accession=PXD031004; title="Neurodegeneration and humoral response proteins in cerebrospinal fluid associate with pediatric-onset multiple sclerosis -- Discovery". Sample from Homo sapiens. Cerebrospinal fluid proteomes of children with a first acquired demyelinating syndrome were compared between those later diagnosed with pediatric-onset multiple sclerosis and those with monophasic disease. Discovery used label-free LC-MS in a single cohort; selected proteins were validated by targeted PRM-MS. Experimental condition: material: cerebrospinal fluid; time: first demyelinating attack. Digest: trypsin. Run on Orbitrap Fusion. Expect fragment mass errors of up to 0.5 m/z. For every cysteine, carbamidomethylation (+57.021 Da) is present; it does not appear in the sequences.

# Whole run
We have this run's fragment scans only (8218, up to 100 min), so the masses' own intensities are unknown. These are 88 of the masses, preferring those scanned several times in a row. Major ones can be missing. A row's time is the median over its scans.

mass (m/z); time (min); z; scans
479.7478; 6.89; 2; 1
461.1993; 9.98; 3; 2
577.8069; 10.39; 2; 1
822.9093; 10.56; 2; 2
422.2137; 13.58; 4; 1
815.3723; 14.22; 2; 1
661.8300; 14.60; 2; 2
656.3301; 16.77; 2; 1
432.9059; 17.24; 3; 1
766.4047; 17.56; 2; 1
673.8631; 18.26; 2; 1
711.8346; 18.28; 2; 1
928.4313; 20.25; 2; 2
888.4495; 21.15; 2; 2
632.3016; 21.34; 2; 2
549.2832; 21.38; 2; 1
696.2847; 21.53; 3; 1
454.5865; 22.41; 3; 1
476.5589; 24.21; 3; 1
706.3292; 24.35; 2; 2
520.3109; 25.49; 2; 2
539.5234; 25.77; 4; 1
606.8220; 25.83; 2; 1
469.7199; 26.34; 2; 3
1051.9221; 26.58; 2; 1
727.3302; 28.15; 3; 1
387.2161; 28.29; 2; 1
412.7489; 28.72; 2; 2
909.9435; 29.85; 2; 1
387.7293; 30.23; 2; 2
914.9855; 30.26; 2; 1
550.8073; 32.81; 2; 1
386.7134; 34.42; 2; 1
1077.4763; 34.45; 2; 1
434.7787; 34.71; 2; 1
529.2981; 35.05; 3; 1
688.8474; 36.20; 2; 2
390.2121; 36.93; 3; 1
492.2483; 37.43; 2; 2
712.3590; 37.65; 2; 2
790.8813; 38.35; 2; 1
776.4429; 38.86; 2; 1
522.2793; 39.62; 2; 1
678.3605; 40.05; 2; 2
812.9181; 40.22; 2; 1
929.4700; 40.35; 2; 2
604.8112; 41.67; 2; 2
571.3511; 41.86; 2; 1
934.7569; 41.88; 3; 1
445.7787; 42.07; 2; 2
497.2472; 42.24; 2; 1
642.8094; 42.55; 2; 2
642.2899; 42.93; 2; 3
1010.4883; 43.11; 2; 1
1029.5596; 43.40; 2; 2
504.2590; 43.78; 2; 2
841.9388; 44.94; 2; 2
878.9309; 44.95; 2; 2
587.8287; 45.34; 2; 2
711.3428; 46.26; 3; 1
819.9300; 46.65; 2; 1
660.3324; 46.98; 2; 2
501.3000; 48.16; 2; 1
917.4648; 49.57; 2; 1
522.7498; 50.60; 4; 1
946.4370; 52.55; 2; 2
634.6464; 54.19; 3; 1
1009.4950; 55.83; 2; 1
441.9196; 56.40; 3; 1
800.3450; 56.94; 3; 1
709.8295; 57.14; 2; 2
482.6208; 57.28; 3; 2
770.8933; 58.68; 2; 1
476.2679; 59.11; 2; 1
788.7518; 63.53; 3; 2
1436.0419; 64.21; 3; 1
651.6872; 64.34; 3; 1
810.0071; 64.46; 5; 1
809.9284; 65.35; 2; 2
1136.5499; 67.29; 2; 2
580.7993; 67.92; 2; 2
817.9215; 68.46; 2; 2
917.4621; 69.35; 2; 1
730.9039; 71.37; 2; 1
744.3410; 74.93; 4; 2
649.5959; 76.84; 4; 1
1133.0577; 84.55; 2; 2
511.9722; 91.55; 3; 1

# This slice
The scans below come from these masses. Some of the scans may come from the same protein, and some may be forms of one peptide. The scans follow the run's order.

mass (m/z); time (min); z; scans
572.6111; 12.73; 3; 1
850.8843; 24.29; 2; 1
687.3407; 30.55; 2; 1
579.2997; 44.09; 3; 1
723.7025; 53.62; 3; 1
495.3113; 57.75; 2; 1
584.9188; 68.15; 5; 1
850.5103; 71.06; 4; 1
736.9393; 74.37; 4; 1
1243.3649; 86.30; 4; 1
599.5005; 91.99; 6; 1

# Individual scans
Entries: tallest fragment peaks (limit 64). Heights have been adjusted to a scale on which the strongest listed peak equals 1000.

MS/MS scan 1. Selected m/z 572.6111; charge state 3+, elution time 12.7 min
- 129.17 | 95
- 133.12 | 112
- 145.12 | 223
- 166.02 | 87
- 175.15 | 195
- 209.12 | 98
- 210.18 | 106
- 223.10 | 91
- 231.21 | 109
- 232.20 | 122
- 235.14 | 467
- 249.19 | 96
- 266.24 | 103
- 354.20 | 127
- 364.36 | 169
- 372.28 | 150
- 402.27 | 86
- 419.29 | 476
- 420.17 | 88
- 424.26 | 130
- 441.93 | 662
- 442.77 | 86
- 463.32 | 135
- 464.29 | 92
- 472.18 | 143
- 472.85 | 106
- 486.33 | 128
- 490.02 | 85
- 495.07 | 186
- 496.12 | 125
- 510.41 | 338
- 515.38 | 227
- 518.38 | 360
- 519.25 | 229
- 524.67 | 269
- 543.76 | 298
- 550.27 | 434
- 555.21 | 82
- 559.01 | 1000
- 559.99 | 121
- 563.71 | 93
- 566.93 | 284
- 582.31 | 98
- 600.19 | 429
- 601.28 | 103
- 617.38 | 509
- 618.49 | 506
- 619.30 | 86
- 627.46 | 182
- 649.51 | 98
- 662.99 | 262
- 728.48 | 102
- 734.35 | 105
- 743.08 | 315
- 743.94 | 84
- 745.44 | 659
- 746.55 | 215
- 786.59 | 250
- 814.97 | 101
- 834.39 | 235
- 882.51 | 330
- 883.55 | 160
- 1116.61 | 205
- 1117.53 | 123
Marked peaks:
  175.15 y1 +R
  419.29 y3 +PF
  210.18 y3 2+
  518.38 y4 +V
  617.38 y5 +V
  745.44 y6 +Q
  882.51 y7 +H
  441.93 y7 2+
  510.41 y8 2+ +H
  1116.61 y9 +P
  559.01 y9 2+
  627.46 y10 2+ +H
  662.99 y11 2+ +A
  743.08 y12 2+ +C
  786.59 y13 2+ +S
  814.97 y14 2+ +G
  145.12 b2 +SG
  232.20 b3 +S
  463.32 b5 +CA
  834.39 b8 +HPH
  486.33 b9 2+ +H
  550.27 b10 2+ +Q
  649.51 b12 2+ +VV
  402.27 y3-NH3
  728.48 y6-NH3
  582.31 b6-H2O
  600.19 b6 or b11 2+
  566.93 p-H2O 3+
  420.17 y3 13C
  746.55 y6 13C
  883.55 y7 13C
  1117.53 y9 13C
ID: SGSCAHPHHQVVPFR [0.99]

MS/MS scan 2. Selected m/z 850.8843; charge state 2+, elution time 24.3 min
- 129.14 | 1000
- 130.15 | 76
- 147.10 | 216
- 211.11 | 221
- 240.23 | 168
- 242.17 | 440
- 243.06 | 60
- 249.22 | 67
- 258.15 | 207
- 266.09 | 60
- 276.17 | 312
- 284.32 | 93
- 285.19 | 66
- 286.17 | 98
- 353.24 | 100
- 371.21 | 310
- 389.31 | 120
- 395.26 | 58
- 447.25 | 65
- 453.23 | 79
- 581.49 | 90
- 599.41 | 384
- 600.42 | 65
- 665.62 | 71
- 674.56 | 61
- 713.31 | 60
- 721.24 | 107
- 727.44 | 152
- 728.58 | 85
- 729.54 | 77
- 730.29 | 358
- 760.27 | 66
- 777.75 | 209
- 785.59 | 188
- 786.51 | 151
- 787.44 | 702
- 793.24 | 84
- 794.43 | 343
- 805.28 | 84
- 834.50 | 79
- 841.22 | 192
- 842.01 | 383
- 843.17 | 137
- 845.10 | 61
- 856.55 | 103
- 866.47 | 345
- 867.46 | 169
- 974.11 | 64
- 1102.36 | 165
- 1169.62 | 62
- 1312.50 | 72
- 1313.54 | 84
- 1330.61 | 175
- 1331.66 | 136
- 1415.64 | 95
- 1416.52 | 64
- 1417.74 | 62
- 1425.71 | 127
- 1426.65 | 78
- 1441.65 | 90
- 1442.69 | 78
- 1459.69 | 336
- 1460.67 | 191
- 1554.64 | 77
Marked peaks:
  147.10 y1 +K
  787.44 y7
  1330.61 y12
  258.15 b2 +QE
  371.21 b3 +L
  1554.64 b14
  129.14 y1-H2O
  395.26 y3-NH3
  1312.50 y12-H2O
  1313.54 y12-NH3
  1425.71 y13-H2O
  713.31 y13-H2O 2+
  240.23 b2-H2O
  353.24 b3-H2O
  842.01 p-H2O 2+
  1331.66 y12 13C
ID: QELSEQQAACSGHQK [0.95]

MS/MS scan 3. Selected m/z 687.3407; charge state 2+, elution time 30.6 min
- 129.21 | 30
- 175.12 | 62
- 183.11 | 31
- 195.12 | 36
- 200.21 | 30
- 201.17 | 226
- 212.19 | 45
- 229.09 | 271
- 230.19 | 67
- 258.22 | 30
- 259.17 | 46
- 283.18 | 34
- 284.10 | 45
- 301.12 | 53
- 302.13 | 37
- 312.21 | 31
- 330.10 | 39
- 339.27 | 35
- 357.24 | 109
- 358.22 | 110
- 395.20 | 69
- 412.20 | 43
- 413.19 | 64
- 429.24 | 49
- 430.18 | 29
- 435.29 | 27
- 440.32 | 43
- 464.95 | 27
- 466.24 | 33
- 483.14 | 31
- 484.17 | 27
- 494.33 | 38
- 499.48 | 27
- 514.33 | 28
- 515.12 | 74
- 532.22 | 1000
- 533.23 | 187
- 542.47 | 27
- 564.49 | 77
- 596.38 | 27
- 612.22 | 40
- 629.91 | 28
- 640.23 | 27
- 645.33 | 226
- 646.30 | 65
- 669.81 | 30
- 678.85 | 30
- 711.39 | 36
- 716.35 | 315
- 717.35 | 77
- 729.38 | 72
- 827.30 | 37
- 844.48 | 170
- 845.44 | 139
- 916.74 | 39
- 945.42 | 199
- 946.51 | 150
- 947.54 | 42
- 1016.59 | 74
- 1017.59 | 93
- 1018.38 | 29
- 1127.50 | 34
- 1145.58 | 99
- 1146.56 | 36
Marked peaks:
  175.12 y1 +R
  435.29 y3 +ME
  532.22 y4 +P
  645.33 y5 +I
  716.35 y6 +A
  844.48 y7 +Q
  945.42 y8 +T
  1016.59 y9 +A
  1145.58 y10 +Q[+0.9840]
  229.09 b2 +VE
  358.22 b3 +Q[+0.9840]
  429.24 b4 +A
  729.38 b7 +TQA
  514.33 y4-H2O
  1127.50 y10-H2O
  412.20 b4-NH3
  640.23 b6-H2O
  711.39 b7-H2O
  201.17 a2
  330.10 a3
  533.23 y4 13C
  646.30 y5 13C
  717.35 y6 13C
  946.51 y8 13C
  1146.56 y10 13C
ID: VEQ[+0.9840]ATQAIPMER [0.85] or VEQATQ[+0.9840]AIPMER [0.10]

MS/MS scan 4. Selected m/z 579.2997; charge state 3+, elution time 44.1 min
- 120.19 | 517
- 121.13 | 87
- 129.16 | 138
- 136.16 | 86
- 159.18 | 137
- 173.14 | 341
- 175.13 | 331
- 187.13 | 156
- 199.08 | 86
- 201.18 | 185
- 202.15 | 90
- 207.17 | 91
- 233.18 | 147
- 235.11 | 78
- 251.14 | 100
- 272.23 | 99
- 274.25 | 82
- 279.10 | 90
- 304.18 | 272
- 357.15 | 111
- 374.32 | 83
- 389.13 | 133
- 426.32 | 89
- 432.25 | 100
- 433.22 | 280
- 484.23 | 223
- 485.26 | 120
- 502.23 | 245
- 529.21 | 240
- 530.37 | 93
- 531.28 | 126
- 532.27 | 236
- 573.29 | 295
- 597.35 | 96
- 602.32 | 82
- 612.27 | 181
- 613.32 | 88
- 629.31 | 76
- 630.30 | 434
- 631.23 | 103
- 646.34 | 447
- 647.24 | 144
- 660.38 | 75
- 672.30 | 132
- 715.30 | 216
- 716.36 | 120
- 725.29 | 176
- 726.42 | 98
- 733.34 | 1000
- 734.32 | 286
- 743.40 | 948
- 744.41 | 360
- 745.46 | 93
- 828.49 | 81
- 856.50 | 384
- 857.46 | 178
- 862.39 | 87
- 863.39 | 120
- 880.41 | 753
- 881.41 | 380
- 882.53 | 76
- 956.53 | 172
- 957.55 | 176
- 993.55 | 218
Marked peaks:
  175.13 y1 +R
  304.18 y2 +E
  433.22 y3 +Q[+0.9840]
  532.27 y4 +V
  646.34 y5 +N
  733.34 y6 +S
  880.41 y7 +F
  993.55 y8 +I
  357.15 b3 +KID
  529.21 b5 +GD
  630.30 b6 +T
  743.40 b7 +I
  856.50 b8 +I
  502.23 b9 2+ +F
  629.31 y5-NH3
  715.30 y6-H2O
  863.39 y7-NH3
  612.27 b6-H2O
  602.32 a6
  120.19 F immonium
  530.37 b5 13C
  631.23 b6 13C
  647.24 y5 13C
  734.32 y6 13C
  744.41 b7 13C
  857.46 b8 13C
  881.41 y7 13C
ID: KIDGDTIIFSNVQ[+0.9840]ER [0.85] or KIDGDTIIFSN[+0.9840]VQER [0.15]

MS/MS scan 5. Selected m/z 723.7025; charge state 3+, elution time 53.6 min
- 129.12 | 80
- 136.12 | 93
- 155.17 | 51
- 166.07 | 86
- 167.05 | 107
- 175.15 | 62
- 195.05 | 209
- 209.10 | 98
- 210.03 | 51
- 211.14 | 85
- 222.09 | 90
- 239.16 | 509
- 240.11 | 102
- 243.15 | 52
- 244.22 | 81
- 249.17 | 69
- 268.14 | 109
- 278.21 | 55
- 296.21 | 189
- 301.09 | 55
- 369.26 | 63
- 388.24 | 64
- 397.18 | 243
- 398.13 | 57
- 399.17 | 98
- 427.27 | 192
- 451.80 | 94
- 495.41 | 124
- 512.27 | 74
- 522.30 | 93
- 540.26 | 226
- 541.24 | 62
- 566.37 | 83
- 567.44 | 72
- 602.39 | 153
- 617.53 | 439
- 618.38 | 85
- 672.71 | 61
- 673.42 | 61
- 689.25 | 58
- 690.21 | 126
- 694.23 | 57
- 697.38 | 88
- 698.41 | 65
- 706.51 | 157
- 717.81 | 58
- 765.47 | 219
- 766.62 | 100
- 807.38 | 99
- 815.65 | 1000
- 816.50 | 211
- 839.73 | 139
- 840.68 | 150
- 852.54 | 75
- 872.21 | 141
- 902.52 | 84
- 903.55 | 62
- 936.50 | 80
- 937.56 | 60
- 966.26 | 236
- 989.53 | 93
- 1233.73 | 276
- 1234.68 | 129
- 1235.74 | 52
Marked peaks:
  175.15 y1 +R
  388.24 y3 +NV
  602.39 y5 +TL
  765.47 y6 +Y
  902.52 y7 +H
  451.80 y7 2+
  989.53 y8 +S
  495.41 y8 2+
  1233.73 y10 +PF
  617.53 y10 2+
  815.65 y14 2+
  872.21 y15 2+ +L
  966.26 y17 2+ +GM
  690.21 y18 3+ +H
  239.16 b2 +TH
  296.21 b3 +G
  427.27 b4 +M
  540.26 b5 +L
  807.38 b8 +PGL
  936.50 b9 +E
  278.21 b3-H2O
  522.30 b5-H2O
  211.14 a2
  268.14 a3
  512.27 a5
  717.81 p-H2O 3+
  136.12 Y immonium
  541.24 b5 13C
  766.62 y6 13C
  903.55 y7 13C
  1234.68 y10 13C
ID: THGMLPGLEPFSHYTLNVR [0.99]

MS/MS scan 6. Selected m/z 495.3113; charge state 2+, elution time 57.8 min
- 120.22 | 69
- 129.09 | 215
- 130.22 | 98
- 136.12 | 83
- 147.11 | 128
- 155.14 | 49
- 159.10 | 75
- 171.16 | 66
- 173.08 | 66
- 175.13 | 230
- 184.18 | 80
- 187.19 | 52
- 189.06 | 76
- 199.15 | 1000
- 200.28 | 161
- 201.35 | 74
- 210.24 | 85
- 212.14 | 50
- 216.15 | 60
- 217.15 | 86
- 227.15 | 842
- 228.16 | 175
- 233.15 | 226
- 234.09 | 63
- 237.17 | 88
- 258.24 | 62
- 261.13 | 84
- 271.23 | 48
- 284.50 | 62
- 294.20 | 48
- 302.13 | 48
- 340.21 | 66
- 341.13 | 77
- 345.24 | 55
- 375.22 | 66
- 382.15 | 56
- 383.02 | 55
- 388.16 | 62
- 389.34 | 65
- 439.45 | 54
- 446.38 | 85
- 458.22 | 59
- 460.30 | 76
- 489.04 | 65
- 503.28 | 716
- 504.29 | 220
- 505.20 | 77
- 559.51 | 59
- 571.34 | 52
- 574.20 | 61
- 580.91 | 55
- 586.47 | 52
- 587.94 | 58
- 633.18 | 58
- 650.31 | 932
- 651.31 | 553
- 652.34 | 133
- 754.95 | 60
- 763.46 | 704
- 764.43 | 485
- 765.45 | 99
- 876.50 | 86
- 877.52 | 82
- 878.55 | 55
Marked peaks:
  175.13 y1 +R
  650.31 y5
  763.46 y6 +L
  876.50 y7 +L
  227.15 b2 +IL
  340.21 b3 +L
  199.15 a2
  136.12 Y immonium
ID: ILLLQAYR [0.99]

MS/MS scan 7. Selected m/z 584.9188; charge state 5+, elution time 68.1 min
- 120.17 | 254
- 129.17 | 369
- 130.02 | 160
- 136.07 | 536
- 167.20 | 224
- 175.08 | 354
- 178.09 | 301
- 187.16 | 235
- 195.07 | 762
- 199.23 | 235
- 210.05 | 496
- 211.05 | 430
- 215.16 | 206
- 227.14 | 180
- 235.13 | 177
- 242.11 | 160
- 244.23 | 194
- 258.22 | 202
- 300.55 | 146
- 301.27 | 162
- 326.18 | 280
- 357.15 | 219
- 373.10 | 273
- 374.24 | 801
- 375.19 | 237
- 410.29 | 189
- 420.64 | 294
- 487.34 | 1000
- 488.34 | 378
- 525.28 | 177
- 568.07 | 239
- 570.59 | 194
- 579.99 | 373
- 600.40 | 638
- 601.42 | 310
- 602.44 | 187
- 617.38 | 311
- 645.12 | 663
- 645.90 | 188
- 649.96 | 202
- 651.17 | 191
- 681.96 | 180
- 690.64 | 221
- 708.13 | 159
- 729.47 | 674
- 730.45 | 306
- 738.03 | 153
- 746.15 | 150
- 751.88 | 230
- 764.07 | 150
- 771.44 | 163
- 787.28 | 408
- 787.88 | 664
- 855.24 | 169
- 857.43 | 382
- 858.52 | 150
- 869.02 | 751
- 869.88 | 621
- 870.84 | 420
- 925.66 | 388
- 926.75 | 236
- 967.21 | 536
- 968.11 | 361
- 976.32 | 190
Marked peaks:
  175.08 y1 +R
  374.24 y3 +AK
  487.34 y4 +L
  244.23 y4 2+
  600.40 y5 +L
  729.47 y6 +E
  857.43 y7 +Q
  195.07 b2 +GH
  326.18 b3 +M
  410.29 b7 2+
  751.88 b12 2+
  787.88 b13 2+ +A
  869.02 b14 2+ +Y
  925.66 b15 2+ +L
  617.38 b15 3+
  976.32 b16 2+ +T
  136.07 Y immonium
  375.19 y3 13C
  488.34 y4 13C
  601.42 y5 13C
  730.45 y6 13C
  858.52 y7 13C
ID: GHMLENHVERLWAYLTIQELLAKR [0.99]

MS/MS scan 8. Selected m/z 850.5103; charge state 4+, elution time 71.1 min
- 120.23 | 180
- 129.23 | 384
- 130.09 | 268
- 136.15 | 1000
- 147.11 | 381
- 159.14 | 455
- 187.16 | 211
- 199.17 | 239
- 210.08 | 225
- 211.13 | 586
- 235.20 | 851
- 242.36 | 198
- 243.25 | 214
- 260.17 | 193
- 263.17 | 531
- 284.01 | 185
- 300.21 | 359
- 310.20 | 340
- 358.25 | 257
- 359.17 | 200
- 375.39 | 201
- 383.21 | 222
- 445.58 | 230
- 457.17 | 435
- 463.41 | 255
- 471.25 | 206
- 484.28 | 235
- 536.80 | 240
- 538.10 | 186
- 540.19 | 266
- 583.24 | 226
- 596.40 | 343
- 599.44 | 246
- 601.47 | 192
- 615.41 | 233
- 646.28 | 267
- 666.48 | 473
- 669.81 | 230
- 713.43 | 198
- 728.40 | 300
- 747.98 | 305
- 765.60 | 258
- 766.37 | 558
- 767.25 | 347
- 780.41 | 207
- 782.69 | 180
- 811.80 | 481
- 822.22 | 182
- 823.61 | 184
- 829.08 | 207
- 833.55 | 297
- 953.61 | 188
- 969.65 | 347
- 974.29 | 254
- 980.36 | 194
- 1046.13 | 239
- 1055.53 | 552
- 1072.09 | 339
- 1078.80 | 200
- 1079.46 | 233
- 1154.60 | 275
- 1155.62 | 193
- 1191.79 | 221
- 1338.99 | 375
Marked peaks:
  147.11 y1 +K
  601.47 y5
  811.80 y7 +PI
  1072.09 y9 +PY
  536.80 y9 2+
  1338.99 y12 +PGI
  1055.53 y19 2+
  263.17 b2 +YV
  463.41 b4 +LS
  1078.80 b9
  540.19 b9 2+
  1191.79 b10 +L
  596.40 b10 2+
  646.28 b11 2+ +V
  129.23 y1-H2O
  833.55 b7-H2O
  235.20 a2
  823.61 a7
  120.23 F immonium
  136.15 Y immonium
ID: YVLSPYKLNLVATPLFLKPGIPYPIKVQVK [0.99]

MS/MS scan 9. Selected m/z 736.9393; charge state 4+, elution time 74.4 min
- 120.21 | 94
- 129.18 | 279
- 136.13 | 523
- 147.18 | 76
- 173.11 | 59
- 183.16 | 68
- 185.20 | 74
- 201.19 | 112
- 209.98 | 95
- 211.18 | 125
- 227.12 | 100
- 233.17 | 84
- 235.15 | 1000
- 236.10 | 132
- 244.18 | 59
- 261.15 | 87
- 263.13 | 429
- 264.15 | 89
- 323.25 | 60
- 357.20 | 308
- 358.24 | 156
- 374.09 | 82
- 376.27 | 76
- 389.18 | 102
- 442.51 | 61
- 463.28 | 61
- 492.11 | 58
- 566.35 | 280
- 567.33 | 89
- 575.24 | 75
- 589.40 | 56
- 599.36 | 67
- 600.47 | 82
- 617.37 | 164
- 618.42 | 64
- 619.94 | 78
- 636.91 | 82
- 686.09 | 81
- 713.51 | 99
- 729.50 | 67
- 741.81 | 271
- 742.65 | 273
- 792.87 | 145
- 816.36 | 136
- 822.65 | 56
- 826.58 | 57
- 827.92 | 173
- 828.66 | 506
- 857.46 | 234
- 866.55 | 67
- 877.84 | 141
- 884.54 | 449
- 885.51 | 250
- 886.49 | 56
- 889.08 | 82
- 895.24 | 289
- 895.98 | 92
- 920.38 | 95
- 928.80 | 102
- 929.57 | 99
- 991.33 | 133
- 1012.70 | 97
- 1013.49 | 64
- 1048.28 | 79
Compared with scan 8, this peptide measures about 454.28 Da lighter. Shared peaks include that scan's b2, b4 and y1. Shifted by that mass: that scan's y7 to 357.20 (y3 here), y9 to 617.37 (y5 here), y12 to 884.54 (y8 here).
Marked peaks:
  147.18 y1 +K
  357.20 y3 +PI
  617.37 y5 +PY
  884.54 y8 +PGI
  1012.70 y9 +K
  792.87 y14 2+
  877.84 y16 2+ +VA
  991.33 y18 2+ +NL
  895.24 y24 3+
  263.13 b2 +YV
  376.27 b3 +L
  463.28 b4 +S
  895.98 b24 3+
  129.18 y1-H2O
  599.36 y5-H2O
  713.51 y6-NH3
  866.55 y8-H2O
  235.15 a2
  636.91 y11 2+ or b11-H2O 2+
  741.81 y13 2+ or y20 3+
  827.92 y15 2+ or b15-H2O 2+
  120.21 F immonium
  136.13 Y immonium
  618.42 y5 13C
  885.51 y8 13C
ID: YVLSPYKLNLVATPLFLKPGIPYPIK [0.99]

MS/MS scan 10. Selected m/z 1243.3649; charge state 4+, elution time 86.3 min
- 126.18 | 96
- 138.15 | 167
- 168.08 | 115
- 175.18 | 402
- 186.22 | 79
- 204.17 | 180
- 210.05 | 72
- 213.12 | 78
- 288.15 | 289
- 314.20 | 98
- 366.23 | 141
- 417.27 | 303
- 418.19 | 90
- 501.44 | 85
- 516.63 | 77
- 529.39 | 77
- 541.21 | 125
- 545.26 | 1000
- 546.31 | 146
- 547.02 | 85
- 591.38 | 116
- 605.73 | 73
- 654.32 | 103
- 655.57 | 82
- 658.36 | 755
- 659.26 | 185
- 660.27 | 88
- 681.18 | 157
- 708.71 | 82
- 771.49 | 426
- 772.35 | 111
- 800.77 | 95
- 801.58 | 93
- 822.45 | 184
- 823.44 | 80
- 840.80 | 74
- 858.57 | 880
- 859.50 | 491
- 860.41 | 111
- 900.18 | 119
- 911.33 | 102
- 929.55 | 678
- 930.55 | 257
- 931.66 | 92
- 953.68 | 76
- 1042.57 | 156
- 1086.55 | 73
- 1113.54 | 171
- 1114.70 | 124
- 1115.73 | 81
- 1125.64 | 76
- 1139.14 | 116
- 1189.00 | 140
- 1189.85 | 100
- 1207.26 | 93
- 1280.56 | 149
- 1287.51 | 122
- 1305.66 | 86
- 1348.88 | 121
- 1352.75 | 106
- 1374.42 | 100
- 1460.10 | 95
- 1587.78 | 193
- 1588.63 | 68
Marked peaks: none
ID: unassigned

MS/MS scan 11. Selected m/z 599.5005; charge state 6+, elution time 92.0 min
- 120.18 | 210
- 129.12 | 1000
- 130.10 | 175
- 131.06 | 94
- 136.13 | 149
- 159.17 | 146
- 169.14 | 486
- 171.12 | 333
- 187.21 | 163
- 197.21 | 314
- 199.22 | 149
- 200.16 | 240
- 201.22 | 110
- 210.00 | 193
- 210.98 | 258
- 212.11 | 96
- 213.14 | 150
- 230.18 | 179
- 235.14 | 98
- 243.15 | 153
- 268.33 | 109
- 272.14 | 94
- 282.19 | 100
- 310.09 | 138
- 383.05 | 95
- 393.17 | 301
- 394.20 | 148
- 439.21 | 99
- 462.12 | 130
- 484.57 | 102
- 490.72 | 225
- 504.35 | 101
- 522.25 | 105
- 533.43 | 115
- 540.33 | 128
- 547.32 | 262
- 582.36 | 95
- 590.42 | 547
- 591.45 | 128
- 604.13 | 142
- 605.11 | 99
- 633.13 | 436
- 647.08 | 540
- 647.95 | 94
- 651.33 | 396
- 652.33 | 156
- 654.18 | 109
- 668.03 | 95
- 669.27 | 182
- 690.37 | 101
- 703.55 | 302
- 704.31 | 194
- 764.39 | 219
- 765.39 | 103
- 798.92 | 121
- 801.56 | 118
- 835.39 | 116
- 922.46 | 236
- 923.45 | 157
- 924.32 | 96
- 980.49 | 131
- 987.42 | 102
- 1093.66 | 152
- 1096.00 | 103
Marked peaks:
  540.33 y4
  669.27 y5 +E
  200.16 b2 +AK
  590.42 b11 2+
  647.08 b12 2+ +L
  703.55 b13 2+ +L
  801.56 b15 2+ +PV
  129.12 y1-H2O
  230.18 y2-H2O
  393.17 y3-H2O
  522.25 y4-H2O
  651.33 y5-H2O
  764.39 y6-H2O
  835.39 y7-H2O
  922.46 b17 2+ or y8-H2O
  120.18 F immonium
  136.13 Y immonium
  652.33 y5-H2O 13C
  765.39 y6-H2O 13C
ID: AKPALEDLRQGLLPVLESFKVSFLSALEEYTK [0.90]

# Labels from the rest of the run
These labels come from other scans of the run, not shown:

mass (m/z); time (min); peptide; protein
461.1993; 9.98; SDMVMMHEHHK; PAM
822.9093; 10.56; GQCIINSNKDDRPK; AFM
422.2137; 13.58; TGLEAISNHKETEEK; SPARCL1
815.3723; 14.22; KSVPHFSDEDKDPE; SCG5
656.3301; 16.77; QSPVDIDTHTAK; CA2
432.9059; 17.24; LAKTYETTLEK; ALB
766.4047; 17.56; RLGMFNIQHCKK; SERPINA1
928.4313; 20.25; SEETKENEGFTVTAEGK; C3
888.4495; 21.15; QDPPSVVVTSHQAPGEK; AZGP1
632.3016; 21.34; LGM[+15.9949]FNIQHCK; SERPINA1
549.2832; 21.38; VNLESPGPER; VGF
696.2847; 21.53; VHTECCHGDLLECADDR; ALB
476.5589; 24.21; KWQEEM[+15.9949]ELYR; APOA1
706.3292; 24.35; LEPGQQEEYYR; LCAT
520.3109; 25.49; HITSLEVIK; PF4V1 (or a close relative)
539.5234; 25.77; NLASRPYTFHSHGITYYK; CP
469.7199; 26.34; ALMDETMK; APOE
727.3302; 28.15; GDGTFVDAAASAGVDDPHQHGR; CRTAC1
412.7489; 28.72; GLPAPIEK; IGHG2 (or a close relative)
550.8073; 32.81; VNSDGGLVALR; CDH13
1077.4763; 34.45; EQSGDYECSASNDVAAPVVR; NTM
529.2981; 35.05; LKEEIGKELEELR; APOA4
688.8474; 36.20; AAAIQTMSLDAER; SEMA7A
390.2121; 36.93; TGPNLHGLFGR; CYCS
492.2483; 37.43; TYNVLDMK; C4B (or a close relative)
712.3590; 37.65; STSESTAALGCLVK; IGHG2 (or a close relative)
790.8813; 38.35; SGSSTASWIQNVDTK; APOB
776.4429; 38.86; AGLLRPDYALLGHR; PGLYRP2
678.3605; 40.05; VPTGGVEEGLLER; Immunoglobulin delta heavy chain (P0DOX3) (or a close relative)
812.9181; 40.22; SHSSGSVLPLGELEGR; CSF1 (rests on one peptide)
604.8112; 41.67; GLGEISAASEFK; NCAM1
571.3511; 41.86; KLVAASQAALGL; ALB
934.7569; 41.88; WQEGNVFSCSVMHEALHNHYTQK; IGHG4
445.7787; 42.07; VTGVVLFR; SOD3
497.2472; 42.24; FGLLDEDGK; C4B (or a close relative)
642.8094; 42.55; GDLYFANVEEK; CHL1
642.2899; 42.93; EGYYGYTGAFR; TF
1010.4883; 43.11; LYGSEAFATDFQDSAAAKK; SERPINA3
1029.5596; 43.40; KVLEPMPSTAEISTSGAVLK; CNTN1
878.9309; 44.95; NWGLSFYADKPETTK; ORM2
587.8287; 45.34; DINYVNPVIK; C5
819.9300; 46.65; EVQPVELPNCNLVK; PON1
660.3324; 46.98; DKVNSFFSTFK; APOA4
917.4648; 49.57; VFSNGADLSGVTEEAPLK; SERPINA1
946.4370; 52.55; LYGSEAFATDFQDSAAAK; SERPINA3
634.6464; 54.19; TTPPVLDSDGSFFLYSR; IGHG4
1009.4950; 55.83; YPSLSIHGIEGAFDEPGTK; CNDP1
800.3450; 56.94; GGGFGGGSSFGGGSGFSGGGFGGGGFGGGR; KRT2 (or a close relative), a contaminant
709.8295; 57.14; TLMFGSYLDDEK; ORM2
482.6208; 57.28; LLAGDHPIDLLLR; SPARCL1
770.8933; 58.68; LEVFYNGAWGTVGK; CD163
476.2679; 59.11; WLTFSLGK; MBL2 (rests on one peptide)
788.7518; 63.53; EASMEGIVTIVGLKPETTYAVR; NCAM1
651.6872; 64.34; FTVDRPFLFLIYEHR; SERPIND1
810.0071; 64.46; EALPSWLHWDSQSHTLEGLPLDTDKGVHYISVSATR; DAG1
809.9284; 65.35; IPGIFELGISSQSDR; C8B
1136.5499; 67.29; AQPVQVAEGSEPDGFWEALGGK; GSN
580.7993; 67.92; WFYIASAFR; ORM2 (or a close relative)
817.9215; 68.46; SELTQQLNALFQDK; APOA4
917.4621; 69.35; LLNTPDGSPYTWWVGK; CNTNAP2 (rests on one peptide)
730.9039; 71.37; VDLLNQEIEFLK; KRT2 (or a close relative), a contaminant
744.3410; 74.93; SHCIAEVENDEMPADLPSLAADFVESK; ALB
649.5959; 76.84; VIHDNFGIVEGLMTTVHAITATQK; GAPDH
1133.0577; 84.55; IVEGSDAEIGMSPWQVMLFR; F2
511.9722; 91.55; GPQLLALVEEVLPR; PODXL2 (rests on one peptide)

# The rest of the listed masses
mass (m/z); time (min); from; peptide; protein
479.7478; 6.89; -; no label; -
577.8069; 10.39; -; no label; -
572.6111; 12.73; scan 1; SGSCAHPHHQVVPFR; APLP1
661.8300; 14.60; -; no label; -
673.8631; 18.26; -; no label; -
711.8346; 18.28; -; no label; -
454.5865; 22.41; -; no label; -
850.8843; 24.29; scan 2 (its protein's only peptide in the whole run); QELSEQQAACSGHQK; FAM184B (rests on one peptide)
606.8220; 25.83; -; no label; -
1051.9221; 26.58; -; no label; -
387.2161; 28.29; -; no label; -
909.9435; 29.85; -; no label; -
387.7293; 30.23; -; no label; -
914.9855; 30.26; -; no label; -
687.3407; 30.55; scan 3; VEQ[+0.9840]ATQAIPMER (site uncertain); APLP1
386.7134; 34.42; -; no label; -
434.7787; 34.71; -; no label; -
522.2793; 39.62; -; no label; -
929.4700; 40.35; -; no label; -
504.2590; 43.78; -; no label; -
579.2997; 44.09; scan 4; KIDGDTIIFSNVQ[+0.9840]ER (site uncertain); NRCAM
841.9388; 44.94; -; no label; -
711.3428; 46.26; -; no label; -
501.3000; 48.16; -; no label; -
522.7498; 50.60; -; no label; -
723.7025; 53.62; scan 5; THGMLPGLEPFSHYTLNVR; NRCAM
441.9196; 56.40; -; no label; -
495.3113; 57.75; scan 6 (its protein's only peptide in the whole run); ILLLQAYR; TERT (rests on one peptide)
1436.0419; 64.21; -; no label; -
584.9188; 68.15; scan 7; GHMLENHVERLWAYLTIQELLAKR; ITIH1
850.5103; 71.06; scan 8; YVLSPYKLNLVATPLFLKPGIPYPIKVQVK; C5
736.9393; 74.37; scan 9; YVLSPYKLNLVATPLFLKPGIPYPIK; C5
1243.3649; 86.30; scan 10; no label; -
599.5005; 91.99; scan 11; AKPALEDLRQGLLPVLESFKVSFLSALEEYTK; APOA1

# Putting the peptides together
- Scans 1 and 3: 2 peptides of Amyloid beta precursor like protein 1 (APLP1, P51693). These scans cover residues 107-118 and 125-139 of its 650 residues.
- Scans 4 and 5: 2 peptides of Neuronal cell adhesion molecule (NRCAM, Q92823). These scans cover residues 411-425 and 911-929 of its 1304 residues.
- Scans 8 and 9: 2 peptides of Complement C5 (C5, P01031). These scans cover residues 347-376 of its 1676 residues.